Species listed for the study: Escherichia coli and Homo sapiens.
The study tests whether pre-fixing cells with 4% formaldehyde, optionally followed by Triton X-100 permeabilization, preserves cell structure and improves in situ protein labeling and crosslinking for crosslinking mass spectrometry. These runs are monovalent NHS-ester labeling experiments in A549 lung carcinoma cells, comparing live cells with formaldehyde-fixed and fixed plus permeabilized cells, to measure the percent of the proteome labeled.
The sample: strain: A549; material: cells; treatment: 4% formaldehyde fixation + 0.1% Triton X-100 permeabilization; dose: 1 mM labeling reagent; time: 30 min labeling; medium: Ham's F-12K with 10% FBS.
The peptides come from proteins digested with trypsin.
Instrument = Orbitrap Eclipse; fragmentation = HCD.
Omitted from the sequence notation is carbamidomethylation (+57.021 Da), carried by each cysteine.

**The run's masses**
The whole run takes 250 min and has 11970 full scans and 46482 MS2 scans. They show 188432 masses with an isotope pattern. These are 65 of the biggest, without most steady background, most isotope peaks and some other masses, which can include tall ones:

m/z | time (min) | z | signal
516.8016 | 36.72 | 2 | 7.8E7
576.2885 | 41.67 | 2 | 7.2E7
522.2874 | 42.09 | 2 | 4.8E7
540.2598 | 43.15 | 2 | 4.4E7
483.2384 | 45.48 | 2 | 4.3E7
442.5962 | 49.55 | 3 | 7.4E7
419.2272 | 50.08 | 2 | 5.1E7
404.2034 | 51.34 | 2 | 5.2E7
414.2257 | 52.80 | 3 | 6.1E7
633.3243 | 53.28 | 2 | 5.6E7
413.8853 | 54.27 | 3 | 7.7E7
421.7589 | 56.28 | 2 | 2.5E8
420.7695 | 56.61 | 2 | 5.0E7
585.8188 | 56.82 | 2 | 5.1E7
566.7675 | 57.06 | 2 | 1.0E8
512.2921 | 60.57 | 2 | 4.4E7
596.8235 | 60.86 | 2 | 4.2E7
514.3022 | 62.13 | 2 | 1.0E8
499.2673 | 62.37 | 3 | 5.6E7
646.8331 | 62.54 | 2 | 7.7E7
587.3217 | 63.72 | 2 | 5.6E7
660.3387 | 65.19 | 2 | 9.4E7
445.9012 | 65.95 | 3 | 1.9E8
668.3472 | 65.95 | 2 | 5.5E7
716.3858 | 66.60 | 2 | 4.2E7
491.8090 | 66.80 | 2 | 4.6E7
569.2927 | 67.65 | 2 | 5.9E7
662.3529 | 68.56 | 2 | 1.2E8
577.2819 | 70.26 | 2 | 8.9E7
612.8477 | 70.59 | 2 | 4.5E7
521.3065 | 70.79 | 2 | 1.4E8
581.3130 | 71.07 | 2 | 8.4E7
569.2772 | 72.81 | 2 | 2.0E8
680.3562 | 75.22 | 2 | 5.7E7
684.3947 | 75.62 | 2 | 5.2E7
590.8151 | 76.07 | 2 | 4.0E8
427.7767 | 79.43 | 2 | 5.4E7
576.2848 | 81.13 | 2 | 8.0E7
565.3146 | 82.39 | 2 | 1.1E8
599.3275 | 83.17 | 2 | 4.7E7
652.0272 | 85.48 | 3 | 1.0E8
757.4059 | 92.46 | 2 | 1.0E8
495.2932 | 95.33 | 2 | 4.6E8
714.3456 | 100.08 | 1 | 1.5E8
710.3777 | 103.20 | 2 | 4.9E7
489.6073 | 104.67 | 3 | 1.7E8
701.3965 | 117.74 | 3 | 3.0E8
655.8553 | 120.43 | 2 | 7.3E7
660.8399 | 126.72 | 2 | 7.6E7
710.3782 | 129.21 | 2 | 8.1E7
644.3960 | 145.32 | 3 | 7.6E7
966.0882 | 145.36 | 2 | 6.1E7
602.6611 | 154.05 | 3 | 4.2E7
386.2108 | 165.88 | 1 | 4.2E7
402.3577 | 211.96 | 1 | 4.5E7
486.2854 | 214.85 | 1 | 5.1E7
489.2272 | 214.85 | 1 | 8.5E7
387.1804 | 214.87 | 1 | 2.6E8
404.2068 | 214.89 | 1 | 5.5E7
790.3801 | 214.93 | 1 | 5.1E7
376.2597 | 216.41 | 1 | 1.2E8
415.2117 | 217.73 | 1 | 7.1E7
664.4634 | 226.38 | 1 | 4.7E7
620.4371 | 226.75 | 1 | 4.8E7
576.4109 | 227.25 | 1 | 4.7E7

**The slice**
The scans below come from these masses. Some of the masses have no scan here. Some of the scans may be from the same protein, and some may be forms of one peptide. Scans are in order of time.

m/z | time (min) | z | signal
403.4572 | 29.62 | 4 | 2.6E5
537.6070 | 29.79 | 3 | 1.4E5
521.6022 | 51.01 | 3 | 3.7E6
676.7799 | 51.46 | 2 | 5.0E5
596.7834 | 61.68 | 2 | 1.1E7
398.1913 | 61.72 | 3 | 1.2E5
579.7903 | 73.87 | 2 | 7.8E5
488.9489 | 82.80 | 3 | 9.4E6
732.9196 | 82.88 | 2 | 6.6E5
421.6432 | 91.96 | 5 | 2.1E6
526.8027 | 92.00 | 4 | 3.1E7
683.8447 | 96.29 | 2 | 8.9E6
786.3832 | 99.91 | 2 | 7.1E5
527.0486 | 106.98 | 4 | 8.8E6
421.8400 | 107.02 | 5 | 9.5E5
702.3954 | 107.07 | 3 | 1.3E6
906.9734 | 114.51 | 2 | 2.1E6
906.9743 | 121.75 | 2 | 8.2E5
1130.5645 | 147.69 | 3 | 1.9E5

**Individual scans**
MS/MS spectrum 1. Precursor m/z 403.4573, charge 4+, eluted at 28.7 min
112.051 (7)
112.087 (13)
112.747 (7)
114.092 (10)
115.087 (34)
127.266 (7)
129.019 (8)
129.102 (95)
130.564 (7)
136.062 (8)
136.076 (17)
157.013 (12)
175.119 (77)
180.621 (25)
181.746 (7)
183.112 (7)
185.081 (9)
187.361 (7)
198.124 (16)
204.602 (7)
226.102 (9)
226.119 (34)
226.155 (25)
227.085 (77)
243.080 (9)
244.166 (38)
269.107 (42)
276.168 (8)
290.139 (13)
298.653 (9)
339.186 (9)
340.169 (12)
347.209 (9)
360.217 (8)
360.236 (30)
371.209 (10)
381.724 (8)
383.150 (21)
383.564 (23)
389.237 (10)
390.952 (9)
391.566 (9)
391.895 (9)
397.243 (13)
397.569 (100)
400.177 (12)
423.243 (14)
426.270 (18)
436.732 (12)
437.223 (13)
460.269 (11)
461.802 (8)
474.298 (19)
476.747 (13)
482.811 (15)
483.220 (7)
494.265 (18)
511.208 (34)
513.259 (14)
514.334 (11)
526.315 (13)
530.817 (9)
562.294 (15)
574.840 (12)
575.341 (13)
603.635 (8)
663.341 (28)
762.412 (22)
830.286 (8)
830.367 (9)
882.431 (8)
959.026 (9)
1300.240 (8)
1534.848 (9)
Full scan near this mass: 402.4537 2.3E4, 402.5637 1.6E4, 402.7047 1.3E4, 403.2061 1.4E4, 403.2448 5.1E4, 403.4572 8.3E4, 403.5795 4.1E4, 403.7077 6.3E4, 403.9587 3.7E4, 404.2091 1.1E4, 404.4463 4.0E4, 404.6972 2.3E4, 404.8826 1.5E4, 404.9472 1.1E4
Possible identities:
* MHNQIPQVTSDGKR: 99%
Protein: ATP-dependent RNA helicase DDX1 (DDX1, Q92499)
Fragment matches:
mz,ion
112.087,R-NH3 immonium
175.119,y1
180.621,y3++
269.107,b2
360.236,y3
383.150,b3
436.732,y8-H2O++
437.223,y8-NH3++
494.265,y9++
511.208,b4
562.294,y5
663.341,y6
762.412,y7

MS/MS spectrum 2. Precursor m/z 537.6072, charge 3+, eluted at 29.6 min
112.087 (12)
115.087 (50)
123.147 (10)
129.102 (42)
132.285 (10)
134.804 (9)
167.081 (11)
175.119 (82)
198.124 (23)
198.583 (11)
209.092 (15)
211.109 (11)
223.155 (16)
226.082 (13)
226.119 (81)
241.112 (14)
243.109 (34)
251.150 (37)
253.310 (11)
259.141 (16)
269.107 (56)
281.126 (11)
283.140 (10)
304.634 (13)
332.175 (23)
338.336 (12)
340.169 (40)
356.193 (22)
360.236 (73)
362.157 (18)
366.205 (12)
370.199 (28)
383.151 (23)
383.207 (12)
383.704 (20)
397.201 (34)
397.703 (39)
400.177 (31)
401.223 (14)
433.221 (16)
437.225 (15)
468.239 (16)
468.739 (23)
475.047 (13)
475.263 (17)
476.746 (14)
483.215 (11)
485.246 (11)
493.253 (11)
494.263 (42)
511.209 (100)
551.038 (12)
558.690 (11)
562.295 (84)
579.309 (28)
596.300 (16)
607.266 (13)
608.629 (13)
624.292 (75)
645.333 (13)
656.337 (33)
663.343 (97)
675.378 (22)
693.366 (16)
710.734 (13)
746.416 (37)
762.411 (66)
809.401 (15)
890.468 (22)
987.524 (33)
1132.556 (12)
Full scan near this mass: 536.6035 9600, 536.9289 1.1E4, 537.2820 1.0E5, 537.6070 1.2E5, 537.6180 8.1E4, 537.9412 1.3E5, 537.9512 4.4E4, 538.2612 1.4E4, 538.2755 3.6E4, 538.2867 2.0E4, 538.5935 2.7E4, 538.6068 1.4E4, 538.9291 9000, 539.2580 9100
Same neutral mass as scan 1, at another charge. Shared peaks include scan 1's b3, b4, y1, y3, y5, y6, y7 and y9++.
Possible identities:
* MHNQIPQVTSDGKR: 99%
Protein: ATP-dependent RNA helicase DDX1 (DDX1, Q92499)
Fragment matches:
mz,ion
112.087,R-NH3 immonium
175.119,y1
198.124,int. PQ-CO
226.119,int. PQ
241.112,a2
243.109,int. NQ
269.107,b2
332.175,y6++
356.193,int. NQI
360.236,y3
383.151,b3
437.225,y8-NH3++
475.263,y4
483.215,a4
493.253,int. HNQI
494.263,y9++
511.209,b4
562.295,y5
596.300,a5
607.266,b5-NH3
624.292,b5
645.333,y6-H2O
663.343,y6
762.411,y7
890.468,y8
987.524,y9

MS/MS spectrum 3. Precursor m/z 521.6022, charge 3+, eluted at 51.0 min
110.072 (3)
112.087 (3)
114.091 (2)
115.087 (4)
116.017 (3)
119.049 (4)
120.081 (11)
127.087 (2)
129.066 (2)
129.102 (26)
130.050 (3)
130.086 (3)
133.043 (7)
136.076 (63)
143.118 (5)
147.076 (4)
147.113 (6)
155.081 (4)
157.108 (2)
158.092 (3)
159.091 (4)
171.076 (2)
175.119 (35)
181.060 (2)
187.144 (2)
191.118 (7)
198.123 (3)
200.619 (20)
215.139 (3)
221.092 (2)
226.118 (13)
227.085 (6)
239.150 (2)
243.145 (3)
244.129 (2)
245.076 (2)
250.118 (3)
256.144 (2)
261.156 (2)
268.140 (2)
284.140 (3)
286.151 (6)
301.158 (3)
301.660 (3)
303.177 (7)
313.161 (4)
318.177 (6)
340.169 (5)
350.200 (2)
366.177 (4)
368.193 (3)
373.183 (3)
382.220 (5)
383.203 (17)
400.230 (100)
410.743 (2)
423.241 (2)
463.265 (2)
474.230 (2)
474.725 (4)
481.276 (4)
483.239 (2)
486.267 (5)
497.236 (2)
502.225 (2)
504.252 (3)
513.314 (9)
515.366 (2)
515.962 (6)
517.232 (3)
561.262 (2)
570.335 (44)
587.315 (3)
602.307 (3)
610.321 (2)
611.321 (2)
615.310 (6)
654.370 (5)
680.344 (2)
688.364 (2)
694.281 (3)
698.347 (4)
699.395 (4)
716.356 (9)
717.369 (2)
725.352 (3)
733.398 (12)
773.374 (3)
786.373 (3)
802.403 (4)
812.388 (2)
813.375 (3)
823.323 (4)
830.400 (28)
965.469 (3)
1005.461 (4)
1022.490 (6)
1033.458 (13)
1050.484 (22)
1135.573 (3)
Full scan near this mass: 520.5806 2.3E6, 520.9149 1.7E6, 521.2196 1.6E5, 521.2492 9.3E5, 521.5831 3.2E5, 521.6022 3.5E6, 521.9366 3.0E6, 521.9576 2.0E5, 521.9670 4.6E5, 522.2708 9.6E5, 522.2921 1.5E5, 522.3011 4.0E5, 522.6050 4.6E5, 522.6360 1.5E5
Possible identities:
* LTRDETNYGIPQR: 99%
Protein: Small ribosomal subunit protein RACK1 (RACK1, P63244)
Fragment matches:
mz,ion
112.087,R-NH3 immonium
136.076,Y immonium
157.108,y1-H2O
158.092,y1-NH3
175.119,y1
187.144,a2
198.123,int. PQ-CO
200.619,y3++
215.139,b2
221.092,int. YG
226.118,int. PQ
245.076,int. DE
286.151,y2-NH3
303.177,y2
373.183,int. TRD
382.220,y3-H2O
383.203,y3-NH3
400.230,y3
486.267,b4
497.236,b8++
502.225,int. TRDE
513.314,y4
517.232,b9-NH3++
570.335,y5
587.315,a5
615.310,b5
688.364,a6
698.347,b6-H2O
716.356,b6
725.352,y12++
733.398,y6
802.403,a7
812.388,b7-H2O
813.375,b7-NH3
830.400,b7
1022.490,a9
1033.458,b9-NH3
1050.484,b9

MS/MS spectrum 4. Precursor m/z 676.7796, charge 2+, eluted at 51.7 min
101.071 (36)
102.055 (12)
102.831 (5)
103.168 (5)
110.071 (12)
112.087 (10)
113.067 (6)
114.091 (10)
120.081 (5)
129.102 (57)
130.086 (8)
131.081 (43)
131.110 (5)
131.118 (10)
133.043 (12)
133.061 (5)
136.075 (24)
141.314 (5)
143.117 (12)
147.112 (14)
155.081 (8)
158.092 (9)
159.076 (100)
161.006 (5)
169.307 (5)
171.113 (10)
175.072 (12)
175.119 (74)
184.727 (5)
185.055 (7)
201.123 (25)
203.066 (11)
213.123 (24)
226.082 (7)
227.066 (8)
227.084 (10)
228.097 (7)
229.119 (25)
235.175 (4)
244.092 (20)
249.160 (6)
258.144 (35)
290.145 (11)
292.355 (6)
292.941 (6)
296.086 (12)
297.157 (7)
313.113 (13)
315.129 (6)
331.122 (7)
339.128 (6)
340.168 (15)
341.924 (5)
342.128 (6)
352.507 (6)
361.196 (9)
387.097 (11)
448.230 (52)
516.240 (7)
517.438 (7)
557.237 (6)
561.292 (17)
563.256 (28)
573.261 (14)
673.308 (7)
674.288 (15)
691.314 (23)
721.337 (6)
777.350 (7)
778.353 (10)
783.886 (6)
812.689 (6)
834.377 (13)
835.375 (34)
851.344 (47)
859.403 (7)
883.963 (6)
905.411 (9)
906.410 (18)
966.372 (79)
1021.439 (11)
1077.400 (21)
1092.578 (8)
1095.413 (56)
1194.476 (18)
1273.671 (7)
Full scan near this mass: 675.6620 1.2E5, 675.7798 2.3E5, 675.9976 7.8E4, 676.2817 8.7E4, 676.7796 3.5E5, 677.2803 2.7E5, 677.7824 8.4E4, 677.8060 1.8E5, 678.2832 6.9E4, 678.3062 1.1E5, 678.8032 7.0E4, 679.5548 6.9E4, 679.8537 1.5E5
Possible identities:
* SAVEN(+0.98)CQDSWR: 99%
Protein: 6-phosphogluconate dehydrogenase, decarboxylating (PGD, P52209)
Fragment matches:
mz,ion
101.071,Q immonium
102.055,E immonium
112.087,R-NH3 immonium
131.081,a2
133.043,C(cam) immonium
143.117,int. AV-CO
158.092,y1-NH3
159.076,b2
171.113,int. AV
175.072,int. DS-CO
175.119,y1
185.055,int. DS-H2O
201.123,int. VE-CO
203.066,int. DS
229.119,int. VE
244.092,int. QD
258.144,b3
313.113,int. QDS-H2O
331.122,int. QDS
361.196,y2
448.230,y3
563.256,y4
673.308,y5-H2O
674.288,y5-NH3
691.314,y5
851.344,y6
966.372,y7
1077.400,y8-H2O
1095.413,y8
1194.476,y9

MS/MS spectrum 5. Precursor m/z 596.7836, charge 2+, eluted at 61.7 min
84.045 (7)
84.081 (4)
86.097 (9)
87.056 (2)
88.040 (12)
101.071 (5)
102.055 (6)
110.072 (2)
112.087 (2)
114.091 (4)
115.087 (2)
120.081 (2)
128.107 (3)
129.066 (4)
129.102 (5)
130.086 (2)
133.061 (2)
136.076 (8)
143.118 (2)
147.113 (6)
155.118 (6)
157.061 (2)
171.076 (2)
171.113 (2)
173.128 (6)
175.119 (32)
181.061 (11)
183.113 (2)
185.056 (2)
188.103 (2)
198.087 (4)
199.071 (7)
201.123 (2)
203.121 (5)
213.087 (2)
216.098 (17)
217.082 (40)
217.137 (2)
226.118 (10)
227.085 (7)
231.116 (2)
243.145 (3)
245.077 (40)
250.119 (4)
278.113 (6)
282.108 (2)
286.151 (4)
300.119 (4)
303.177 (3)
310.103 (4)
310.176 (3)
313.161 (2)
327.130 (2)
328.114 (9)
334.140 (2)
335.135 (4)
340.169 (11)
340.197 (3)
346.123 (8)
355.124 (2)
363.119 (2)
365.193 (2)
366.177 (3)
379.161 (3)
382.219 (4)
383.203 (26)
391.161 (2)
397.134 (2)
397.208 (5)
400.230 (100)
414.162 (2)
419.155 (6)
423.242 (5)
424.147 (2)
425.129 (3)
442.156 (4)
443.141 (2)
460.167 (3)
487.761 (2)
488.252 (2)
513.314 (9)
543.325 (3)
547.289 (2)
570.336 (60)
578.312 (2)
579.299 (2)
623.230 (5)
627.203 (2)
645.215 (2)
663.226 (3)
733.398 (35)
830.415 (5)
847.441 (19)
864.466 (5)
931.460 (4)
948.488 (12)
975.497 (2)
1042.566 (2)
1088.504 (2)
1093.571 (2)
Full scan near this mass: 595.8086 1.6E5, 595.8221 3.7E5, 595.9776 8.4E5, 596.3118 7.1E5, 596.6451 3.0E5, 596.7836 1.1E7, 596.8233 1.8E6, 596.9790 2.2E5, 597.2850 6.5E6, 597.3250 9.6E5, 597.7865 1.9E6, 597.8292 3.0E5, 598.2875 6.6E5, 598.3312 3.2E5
Against scan 3, the neutral mass is about 370.23 Da lighter. Shared peaks include that scan's y1, y2, y3, y4, y5 and y6. Shifted by that mass: that scan's b5 to 245.077 (b2 here), b6 to 346.123 (b3 here), b7 to 460.167 (b4 here).
Possible identities:
* DETNYGIPQR: 99%
Protein: Small ribosomal subunit protein RACK1 (RACK1, P63244)
Fragment matches:
mz,ion
84.045,E-H2O immonium
86.097,L/I immonium
87.056,N immonium
88.040,a1
101.071,Q immonium
102.055,E immonium
112.087,R-NH3 immonium
136.076,Y immonium
143.118,int. GI-CO
171.113,int. GI
175.119,y1
188.103,int. TN-CO
198.087,int. TN-H2O
216.098,int. TN
217.082,a2
226.118,int. PQ
245.077,b2
250.119,int. NY-CO
278.113,int. NY
286.151,y2-NH3
303.177,y2
328.114,b3-H2O
335.135,int. NYG
346.123,b3
379.161,int. TNY
382.219,y3-H2O
383.203,y3-NH3
400.230,y3
442.156,b4-H2O
443.141,b4-NH3
460.167,b4
513.314,y4
570.336,y5
623.230,b5
663.226,b6-NH3
733.398,y6
830.415,y7-NH3
847.441,y7
931.460,y8-NH3
948.488,y8

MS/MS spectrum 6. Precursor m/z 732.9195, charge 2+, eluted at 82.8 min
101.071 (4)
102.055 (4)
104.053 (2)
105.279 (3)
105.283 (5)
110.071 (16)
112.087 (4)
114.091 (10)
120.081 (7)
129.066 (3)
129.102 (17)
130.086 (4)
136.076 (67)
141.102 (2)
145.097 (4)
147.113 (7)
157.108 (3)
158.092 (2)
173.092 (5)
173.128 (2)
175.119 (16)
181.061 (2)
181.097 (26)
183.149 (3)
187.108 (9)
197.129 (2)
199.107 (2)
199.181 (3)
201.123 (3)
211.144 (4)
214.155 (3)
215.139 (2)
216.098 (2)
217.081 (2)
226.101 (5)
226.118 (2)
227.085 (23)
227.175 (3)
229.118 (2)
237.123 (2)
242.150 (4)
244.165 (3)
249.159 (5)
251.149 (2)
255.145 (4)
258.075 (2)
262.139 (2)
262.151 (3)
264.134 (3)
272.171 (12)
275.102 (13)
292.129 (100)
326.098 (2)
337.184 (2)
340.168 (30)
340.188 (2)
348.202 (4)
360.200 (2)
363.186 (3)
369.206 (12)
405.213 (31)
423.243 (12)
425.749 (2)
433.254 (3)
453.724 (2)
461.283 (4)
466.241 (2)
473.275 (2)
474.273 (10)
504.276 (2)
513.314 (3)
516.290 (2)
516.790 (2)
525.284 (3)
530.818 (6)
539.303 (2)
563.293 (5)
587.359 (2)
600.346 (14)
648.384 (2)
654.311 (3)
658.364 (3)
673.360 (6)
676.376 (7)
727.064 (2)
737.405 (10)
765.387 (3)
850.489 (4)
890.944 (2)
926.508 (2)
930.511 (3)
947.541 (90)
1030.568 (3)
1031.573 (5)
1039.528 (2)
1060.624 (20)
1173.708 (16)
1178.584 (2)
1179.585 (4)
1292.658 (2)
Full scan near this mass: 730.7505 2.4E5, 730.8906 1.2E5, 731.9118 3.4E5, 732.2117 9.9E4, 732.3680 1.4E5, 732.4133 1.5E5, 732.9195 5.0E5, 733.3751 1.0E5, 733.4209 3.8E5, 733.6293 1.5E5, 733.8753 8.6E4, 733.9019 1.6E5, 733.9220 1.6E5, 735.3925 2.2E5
Possible identities:
* YQILPLHSQIPR: 99%
Protein: ATP-dependent RNA helicase A (DHX9, Q08211)
Fragment matches:
mz,ion
101.071,Q immonium
110.071,H immonium
112.087,R-NH3 immonium
136.076,Y immonium
157.108,y1-H2O
158.092,y1-NH3
175.119,y1
183.149,int. LP-CO
199.181,int. IL-CO
211.144,int. LP
214.155,int. QI-CO
216.098,int. SQ
227.175,int. IL
242.150,int. QI
251.149,int. LH
255.145,y2-NH3
264.134,a2
272.171,y2
275.102,b2-NH3
292.129,b2
348.202,int. PLH
360.200,y6-H2O++
369.206,y6++
405.213,b3
425.749,y7++
433.254,b7++
461.283,int. LPLH
466.241,int. LHSQ
474.273,y8++
513.314,y4
530.818,y9++
563.293,int. PLHSQ
587.359,y10++
600.346,y5
676.376,int. PLHSQI
737.405,y6
850.489,y7
930.511,y8-NH3
947.541,y8
1060.624,y9
1173.708,y10

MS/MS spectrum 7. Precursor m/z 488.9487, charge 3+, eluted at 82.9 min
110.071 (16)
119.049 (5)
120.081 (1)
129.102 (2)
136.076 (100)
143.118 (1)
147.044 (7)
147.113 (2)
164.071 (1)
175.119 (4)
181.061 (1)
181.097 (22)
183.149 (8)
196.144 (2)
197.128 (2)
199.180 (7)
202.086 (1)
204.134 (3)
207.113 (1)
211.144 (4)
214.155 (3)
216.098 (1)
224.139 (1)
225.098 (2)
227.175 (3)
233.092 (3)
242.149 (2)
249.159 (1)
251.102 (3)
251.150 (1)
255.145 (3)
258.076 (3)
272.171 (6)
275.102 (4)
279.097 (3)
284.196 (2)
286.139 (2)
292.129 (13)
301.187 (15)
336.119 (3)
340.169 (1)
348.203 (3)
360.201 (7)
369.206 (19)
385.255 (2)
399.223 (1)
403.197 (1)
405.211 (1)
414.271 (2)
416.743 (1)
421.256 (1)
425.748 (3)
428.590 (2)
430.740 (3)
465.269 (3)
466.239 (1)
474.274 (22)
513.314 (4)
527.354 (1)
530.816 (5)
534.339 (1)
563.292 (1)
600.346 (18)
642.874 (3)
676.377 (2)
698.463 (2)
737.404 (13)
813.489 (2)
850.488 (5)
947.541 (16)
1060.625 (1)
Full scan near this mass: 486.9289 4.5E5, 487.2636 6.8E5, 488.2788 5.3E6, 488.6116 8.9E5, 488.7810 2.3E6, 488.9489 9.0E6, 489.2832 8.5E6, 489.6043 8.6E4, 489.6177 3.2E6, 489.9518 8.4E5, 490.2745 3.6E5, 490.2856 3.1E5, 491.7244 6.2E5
The same neutral mass as scan 6, in a different charge state and at about the same time. Shared peaks include scan 6's y6, y6++, y7, y7++, y8, y8++, y9 and y9++.
Possible identities:
* YQILPLHSQIPR: 99%
Protein: ATP-dependent RNA helicase A (DHX9, Q08211)
Fragment matches:
mz,ion
110.071,H immonium
136.076,Y immonium
175.119,y1
183.149,int. LP-CO
199.180,int. IL-CO
211.144,int. LP
214.155,int. QI-CO
216.098,int. SQ
225.098,int. HS
227.175,int. IL
242.149,int. QI
251.150,int. LH
255.145,y2-NH3
272.171,y2
275.102,b2-NH3
292.129,b2
348.203,int. PLH
360.201,y6-H2O++
369.206,y6++
385.255,y3
405.211,b3
416.743,y7-H2O++
425.748,y7++
465.269,y8-H2O++
466.239,int. LHSQ
474.274,y8++
513.314,y4
530.816,y9++
563.292,int. PLHSQ
600.346,y5
642.874,y11-NH3++
676.377,int. PLHSQI
737.404,y6
850.488,y7
947.541,y8
1060.625,y9

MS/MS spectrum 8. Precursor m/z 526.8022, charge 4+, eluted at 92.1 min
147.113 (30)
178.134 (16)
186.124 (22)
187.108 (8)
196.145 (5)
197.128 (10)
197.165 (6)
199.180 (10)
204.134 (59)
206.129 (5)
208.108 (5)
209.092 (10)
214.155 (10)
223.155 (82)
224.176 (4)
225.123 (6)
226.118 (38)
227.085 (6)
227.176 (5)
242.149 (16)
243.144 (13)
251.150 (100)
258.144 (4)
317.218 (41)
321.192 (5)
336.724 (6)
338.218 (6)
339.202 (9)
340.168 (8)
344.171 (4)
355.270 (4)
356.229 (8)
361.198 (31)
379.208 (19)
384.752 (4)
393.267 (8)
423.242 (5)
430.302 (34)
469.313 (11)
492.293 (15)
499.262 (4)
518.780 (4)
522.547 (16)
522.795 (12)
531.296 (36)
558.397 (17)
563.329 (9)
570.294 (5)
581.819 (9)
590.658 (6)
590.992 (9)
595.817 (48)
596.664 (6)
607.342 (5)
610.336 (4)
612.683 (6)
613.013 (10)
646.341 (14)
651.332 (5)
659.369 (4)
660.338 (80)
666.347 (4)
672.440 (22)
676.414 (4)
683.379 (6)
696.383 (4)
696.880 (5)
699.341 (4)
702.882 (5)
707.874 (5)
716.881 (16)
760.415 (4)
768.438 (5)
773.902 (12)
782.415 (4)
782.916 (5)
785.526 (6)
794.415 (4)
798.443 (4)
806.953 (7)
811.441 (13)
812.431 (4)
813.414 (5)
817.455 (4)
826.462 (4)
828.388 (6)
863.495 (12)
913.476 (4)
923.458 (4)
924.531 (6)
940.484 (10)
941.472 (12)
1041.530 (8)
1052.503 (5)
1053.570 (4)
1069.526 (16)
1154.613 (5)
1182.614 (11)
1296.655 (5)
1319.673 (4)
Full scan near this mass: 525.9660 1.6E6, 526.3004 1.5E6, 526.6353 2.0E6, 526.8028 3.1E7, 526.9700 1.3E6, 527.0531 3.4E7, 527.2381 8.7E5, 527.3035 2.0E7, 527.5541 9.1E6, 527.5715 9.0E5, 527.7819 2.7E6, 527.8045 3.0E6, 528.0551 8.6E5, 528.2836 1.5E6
Possible identities:
* HLQLAIRNDEELNKLLGK: 99%
Protein: Histone H2A type 1-D (H2AC7, P20671) (or a close relative)
Fragment matches:
mz,ion
147.113,y1
186.124,y2-H2O
187.108,y2-NH3
199.180,int. LL-CO
204.134,y2
214.155,int. LQ-CO
223.155,a2
227.176,int. LL
242.149,int. LQ
243.144,int. NK
251.150,b2
317.218,y3
336.724,y6++
355.270,int. KLL
356.229,int. LNK
361.198,b3-H2O
379.208,b3
384.752,y7-NH3++
393.267,y7++
430.302,y4
469.313,int. LNKL
492.293,b4
499.262,int. IRND
522.547,prec-NH3++++
522.795,prec-NH3++++ isotope
531.296,b9++
558.397,y5
563.329,b5
595.817,b10++
596.664,b15+++
651.332,b11-H2O++
660.338,b11++
672.440,y6
676.414,b6
707.874,b12-H2O++
716.881,b12++
773.902,b13++
785.526,y7
798.443,y14-NH3++
806.953,y14++
863.495,y15++
1319.673,b11

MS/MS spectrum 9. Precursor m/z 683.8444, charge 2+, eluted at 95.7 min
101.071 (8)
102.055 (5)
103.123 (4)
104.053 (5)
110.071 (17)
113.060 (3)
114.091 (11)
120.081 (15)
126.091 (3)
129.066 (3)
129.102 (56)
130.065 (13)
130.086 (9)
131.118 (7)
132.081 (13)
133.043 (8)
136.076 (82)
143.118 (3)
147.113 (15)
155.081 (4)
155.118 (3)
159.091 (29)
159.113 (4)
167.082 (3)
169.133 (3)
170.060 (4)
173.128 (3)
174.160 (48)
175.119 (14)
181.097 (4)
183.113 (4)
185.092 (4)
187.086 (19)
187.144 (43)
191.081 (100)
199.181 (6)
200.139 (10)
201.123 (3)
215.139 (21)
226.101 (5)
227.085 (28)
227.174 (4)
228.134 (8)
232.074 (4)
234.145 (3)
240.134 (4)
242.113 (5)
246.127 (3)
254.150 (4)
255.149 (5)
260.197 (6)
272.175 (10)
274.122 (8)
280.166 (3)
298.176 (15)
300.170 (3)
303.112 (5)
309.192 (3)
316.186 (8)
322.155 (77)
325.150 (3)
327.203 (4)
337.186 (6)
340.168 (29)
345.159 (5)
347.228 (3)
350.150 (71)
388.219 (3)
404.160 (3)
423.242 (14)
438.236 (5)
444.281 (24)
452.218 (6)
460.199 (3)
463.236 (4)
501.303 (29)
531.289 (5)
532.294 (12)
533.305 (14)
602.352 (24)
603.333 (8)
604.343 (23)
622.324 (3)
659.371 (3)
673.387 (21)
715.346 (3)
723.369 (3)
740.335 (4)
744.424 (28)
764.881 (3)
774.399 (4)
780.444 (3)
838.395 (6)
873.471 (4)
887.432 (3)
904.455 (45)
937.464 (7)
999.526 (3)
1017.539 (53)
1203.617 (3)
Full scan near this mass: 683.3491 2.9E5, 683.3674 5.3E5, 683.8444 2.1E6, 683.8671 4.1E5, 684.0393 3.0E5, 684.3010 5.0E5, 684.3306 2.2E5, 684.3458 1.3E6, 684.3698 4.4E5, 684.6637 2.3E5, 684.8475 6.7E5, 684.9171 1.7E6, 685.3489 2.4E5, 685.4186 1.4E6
Possible identities:
* YWLCAATGPSIK: 99%
Protein: Small ribosomal subunit protein RACK1 (RACK1, P63244)
Fragment matches:
mz,ion
129.102,y1-H2O
130.086,y1-NH3
133.043,C(cam) immonium
136.076,Y immonium
147.113,y1
155.081,int. GP
159.091,W immonium
167.082,int. PS-H2O
173.128,int. SI-CO
183.113,int. SI-H2O
185.092,int. PS
201.123,int. SI
232.074,int. CA
242.113,int. GPS
246.127,int. LC-CO
260.197,y2
272.175,int. WL-CO
274.122,int. LC
280.166,int. PSI-H2O
298.176,int. PSI
300.170,int. WL
303.112,int. CAA
322.155,a2
345.159,int. LCA
347.228,y3
350.150,b2
404.160,int. CAAT
444.281,y4
460.199,int. WLC
463.236,b3
501.303,y5
602.352,y6
673.387,y7
744.424,y8
887.432,y9-NH3
904.455,y9
999.526,y10-H2O
1017.539,y10
1203.617,y11

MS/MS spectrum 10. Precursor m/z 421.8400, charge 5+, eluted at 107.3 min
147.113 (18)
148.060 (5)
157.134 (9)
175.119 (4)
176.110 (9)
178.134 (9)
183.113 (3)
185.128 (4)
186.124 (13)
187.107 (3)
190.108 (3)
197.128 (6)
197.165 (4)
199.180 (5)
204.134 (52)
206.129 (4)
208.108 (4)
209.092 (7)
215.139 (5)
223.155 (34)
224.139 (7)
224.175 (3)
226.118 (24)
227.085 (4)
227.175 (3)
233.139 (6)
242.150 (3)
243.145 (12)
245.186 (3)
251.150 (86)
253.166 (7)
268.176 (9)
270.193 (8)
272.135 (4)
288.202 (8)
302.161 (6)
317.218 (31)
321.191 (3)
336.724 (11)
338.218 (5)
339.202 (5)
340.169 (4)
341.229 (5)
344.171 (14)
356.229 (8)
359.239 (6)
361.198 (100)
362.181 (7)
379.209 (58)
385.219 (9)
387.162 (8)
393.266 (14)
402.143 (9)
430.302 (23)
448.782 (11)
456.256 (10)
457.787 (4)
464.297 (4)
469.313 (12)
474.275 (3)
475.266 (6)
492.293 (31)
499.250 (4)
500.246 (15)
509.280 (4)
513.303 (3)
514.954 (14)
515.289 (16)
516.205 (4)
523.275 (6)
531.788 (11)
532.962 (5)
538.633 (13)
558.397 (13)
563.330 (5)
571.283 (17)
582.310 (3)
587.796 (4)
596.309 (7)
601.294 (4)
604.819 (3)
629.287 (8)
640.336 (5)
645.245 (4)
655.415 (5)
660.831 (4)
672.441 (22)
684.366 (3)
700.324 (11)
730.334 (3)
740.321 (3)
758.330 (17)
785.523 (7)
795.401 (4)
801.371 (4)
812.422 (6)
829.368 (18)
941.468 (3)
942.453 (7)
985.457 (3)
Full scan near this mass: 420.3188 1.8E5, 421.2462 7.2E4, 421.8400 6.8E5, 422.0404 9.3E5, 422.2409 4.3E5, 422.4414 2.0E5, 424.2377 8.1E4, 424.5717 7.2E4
Relative to scan 8, the neutral mass is about 0.98 Da heavier. Shared peaks include scan 8's y2, y3, y4, y5, y6, y6++, y7 and y7++. Moved by the same mass, divided by the ion's charge: that scan's b9++ to 531.788, b10++ to 596.309, b11++ to 660.831.
Possible identities:
* HLQLAIRN(+0.98)DEELNKLLGK: 95%
Protein: Histone H2A type 1-D (H2AC7, P20671) (or a close relative)
Fragment matches:
mz,ion
147.113,y1
157.134,int. LA-CO
185.128,int. LA
186.124,y2-H2O
187.107,y2-NH3
190.108,b3++
199.180,int. LL-CO
204.134,y2
223.155,a2
227.175,int. LL
233.139,b2-H2O
242.150,int. LQ
243.145,int. NK
251.150,b2
270.193,int. IR
272.135,int. RN(+0.98)
317.218,y3
336.724,y6++
341.229,int. AIR
356.229,int. LNK
361.198,b3-H2O
362.181,b3-NH3
379.209,b3
385.219,int. IRN(+0.98)
387.162,int. RN(+0.98)D
393.266,y7++
430.302,y4
448.782,y8-H2O++
456.256,int. AIRN(+0.98)
457.787,y8++
464.297,a4
469.313,int. LNKL
474.275,b8++
475.266,b4-NH3
492.293,b4
500.246,int. IRN(+0.98)D
513.303,y9-H2O++
514.954,y13+++
515.289,y13+++ isotope
516.205,int. RN(+0.98)DE
523.275,b9-NH3++
531.788,b9++
538.633,y14+++
558.397,y5
563.330,b5
587.796,b10-NH3++
596.309,b10++
655.415,y6-NH3
660.831,b11++
672.441,y6
785.523,y7

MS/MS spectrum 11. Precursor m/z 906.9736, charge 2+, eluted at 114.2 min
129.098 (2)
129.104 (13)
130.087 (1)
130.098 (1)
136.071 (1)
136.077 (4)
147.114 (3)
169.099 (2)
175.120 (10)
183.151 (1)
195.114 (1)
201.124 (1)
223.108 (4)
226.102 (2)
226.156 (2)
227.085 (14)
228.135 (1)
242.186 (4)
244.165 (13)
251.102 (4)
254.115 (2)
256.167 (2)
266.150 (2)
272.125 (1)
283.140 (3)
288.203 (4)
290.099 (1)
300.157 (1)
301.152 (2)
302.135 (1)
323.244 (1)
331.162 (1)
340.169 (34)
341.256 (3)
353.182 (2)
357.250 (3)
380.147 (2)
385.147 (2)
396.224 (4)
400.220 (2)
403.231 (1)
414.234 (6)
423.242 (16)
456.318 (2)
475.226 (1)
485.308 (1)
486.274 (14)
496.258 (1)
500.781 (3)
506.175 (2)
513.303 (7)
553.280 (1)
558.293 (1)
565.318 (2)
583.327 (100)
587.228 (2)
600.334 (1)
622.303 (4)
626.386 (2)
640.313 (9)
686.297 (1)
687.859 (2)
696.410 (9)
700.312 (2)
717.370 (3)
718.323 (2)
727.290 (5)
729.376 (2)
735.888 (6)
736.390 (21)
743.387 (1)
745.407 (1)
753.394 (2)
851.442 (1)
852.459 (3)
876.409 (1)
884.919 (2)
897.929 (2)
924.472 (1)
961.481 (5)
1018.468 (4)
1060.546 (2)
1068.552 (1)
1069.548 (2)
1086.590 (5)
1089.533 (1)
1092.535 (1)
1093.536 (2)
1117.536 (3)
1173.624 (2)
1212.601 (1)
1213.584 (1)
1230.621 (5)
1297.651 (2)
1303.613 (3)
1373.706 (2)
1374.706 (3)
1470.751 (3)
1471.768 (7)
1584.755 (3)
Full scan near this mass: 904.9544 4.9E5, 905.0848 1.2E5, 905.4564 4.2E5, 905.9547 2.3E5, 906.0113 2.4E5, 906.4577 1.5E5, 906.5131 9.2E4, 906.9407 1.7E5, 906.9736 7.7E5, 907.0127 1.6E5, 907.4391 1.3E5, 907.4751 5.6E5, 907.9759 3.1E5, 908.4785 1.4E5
Possible identities:
* DKKNPLGNCGDINLVR: 60%
Protein: Probable helicase senataxin (SETX, Q7Z333), if the peptide is right
Fragment matches:
mz,ion
175.120,y1
486.274,b4
565.318,b5-H2O
583.327,b5
696.410,b6
736.390,b7-NH3
1060.546,y9
1117.536,y10
1212.601,y11-H2O
1213.584,y11-NH3
1230.621,y11

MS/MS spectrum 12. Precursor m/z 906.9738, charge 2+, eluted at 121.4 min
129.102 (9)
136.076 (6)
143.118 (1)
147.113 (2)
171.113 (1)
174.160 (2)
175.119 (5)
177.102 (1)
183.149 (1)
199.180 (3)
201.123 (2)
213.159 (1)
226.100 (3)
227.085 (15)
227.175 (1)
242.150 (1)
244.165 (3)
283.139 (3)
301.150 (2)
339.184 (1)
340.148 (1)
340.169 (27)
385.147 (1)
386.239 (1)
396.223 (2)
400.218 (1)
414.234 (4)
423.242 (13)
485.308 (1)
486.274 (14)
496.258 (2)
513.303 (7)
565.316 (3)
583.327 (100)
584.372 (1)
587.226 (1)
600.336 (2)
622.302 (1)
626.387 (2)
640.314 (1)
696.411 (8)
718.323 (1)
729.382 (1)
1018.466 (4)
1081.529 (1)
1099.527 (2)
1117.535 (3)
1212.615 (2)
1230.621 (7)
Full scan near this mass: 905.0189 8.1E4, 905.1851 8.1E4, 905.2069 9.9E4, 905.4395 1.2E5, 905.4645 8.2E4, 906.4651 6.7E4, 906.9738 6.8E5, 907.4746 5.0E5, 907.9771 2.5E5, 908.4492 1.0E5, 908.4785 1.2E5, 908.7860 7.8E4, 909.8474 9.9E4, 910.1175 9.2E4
Possible identities:
* DKKNPLGNCGDINLVR: 75%
Protein: Probable helicase senataxin (SETX, Q7Z333), if the peptide is right
Fragment matches:
mz,ion
143.118,int. LG-CO
171.113,int. LG
175.119,y1
213.159,int. LV
486.274,b4
565.316,b5-H2O
583.327,b5
696.411,b6
1099.527,y10-H2O
1117.535,y10
1212.615,y11-H2O
1230.621,y11

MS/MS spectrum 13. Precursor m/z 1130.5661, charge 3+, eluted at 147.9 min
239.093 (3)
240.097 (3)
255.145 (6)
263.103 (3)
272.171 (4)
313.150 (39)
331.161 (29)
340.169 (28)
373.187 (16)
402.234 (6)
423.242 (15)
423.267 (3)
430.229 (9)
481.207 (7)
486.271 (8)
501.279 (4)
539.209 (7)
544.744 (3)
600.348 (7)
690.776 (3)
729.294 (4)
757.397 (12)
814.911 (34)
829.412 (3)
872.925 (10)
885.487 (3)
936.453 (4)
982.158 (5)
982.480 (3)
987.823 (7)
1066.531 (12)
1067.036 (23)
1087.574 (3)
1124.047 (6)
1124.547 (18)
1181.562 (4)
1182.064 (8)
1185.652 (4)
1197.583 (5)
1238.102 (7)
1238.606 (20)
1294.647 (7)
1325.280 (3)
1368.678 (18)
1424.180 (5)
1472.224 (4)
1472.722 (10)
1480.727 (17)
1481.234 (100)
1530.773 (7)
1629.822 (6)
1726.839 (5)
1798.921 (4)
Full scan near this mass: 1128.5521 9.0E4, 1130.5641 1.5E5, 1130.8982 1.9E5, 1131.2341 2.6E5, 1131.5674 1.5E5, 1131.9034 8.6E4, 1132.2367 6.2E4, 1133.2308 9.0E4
Possible identities:
* TTQVPQFILDDFIQN(+0.98)DRAAECNIVVTQPR: 85%
Protein: ATP-dependent RNA helicase A (DHX9, Q08211)
Fragment matches:
mz,ion
255.145,y2-NH3
263.103,int. DF
272.171,y2
313.150,b3-H2O
331.161,b3
373.187,int. PQF
402.234,a4
430.229,b4
486.271,int. PQFI
501.279,y4
600.348,y5
757.397,y13++
814.911,y14++
936.453,y16++
1066.531,y18++
1067.036,y18++ isotope
1124.047,y19++
1124.547,prec-H2O+++
1181.562,y20++
1182.064,y20++ isotope
1238.102,y21++
1294.647,y22++
1472.224,y25-NH3++
1472.722,y25-NH3++ isotope
1480.727,y25++
1629.822,b14-NH3

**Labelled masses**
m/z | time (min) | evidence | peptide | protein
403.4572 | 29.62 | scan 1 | MHNQIPQVTSDGKR | DDX1
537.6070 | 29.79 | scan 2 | MHNQIPQVTSDGKR | DDX1
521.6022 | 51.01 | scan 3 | LTRDETNYGIPQR | RACK1
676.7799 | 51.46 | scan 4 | SAVEN(+0.98)CQDSWR | PGD
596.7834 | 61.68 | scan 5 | DETNYGIPQR | RACK1
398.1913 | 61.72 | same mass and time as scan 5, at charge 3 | DETNYGIPQR | RACK1
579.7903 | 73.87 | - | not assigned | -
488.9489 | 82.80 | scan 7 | YQILPLHSQIPR | DHX9
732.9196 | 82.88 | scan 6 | YQILPLHSQIPR | DHX9
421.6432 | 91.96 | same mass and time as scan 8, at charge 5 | HLQLAIRNDEELNKLLGK | H2AC7 (or a close relative)
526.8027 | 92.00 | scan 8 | HLQLAIRNDEELNKLLGK | H2AC7 (or a close relative)
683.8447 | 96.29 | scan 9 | YWLCAATGPSIK | RACK1
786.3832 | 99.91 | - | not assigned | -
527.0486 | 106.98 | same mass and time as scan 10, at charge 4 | HLQLAIRN(+0.98)DEELNKLLGK | H2AC7 (or a close relative)
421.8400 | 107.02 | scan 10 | HLQLAIRN(+0.98)DEELNKLLGK | H2AC7 (or a close relative)
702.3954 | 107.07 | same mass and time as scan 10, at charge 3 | HLQLAIRN(+0.98)DEELNKLLGK | H2AC7 (or a close relative)
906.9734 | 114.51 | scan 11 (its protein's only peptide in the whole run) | DKKNPLGNCGDINLVR (uncertain) | SETX, if the peptide is right (rests on one peptide)
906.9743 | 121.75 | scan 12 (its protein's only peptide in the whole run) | DKKNPLGNCGDINLVR (uncertain) | SETX, if the peptide is right (rests on one peptide)
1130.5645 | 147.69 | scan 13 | TTQVPQFILDDFIQN(+0.98)DRAAECNIVVTQPR | DHX9

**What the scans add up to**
- Scans 3, 5 and 9: 3 peptides of Small ribosomal subunit protein RACK1 (RACK1, P63244). These scans cover residues 45-57 and 246-257 of its 317 residues.
- Scans 6, 7 and 13: 2 peptides of ATP-dependent RNA helicase A (DHX9, Q08211). These scans cover residues 418-446 and 681-692 of its 1270 residues.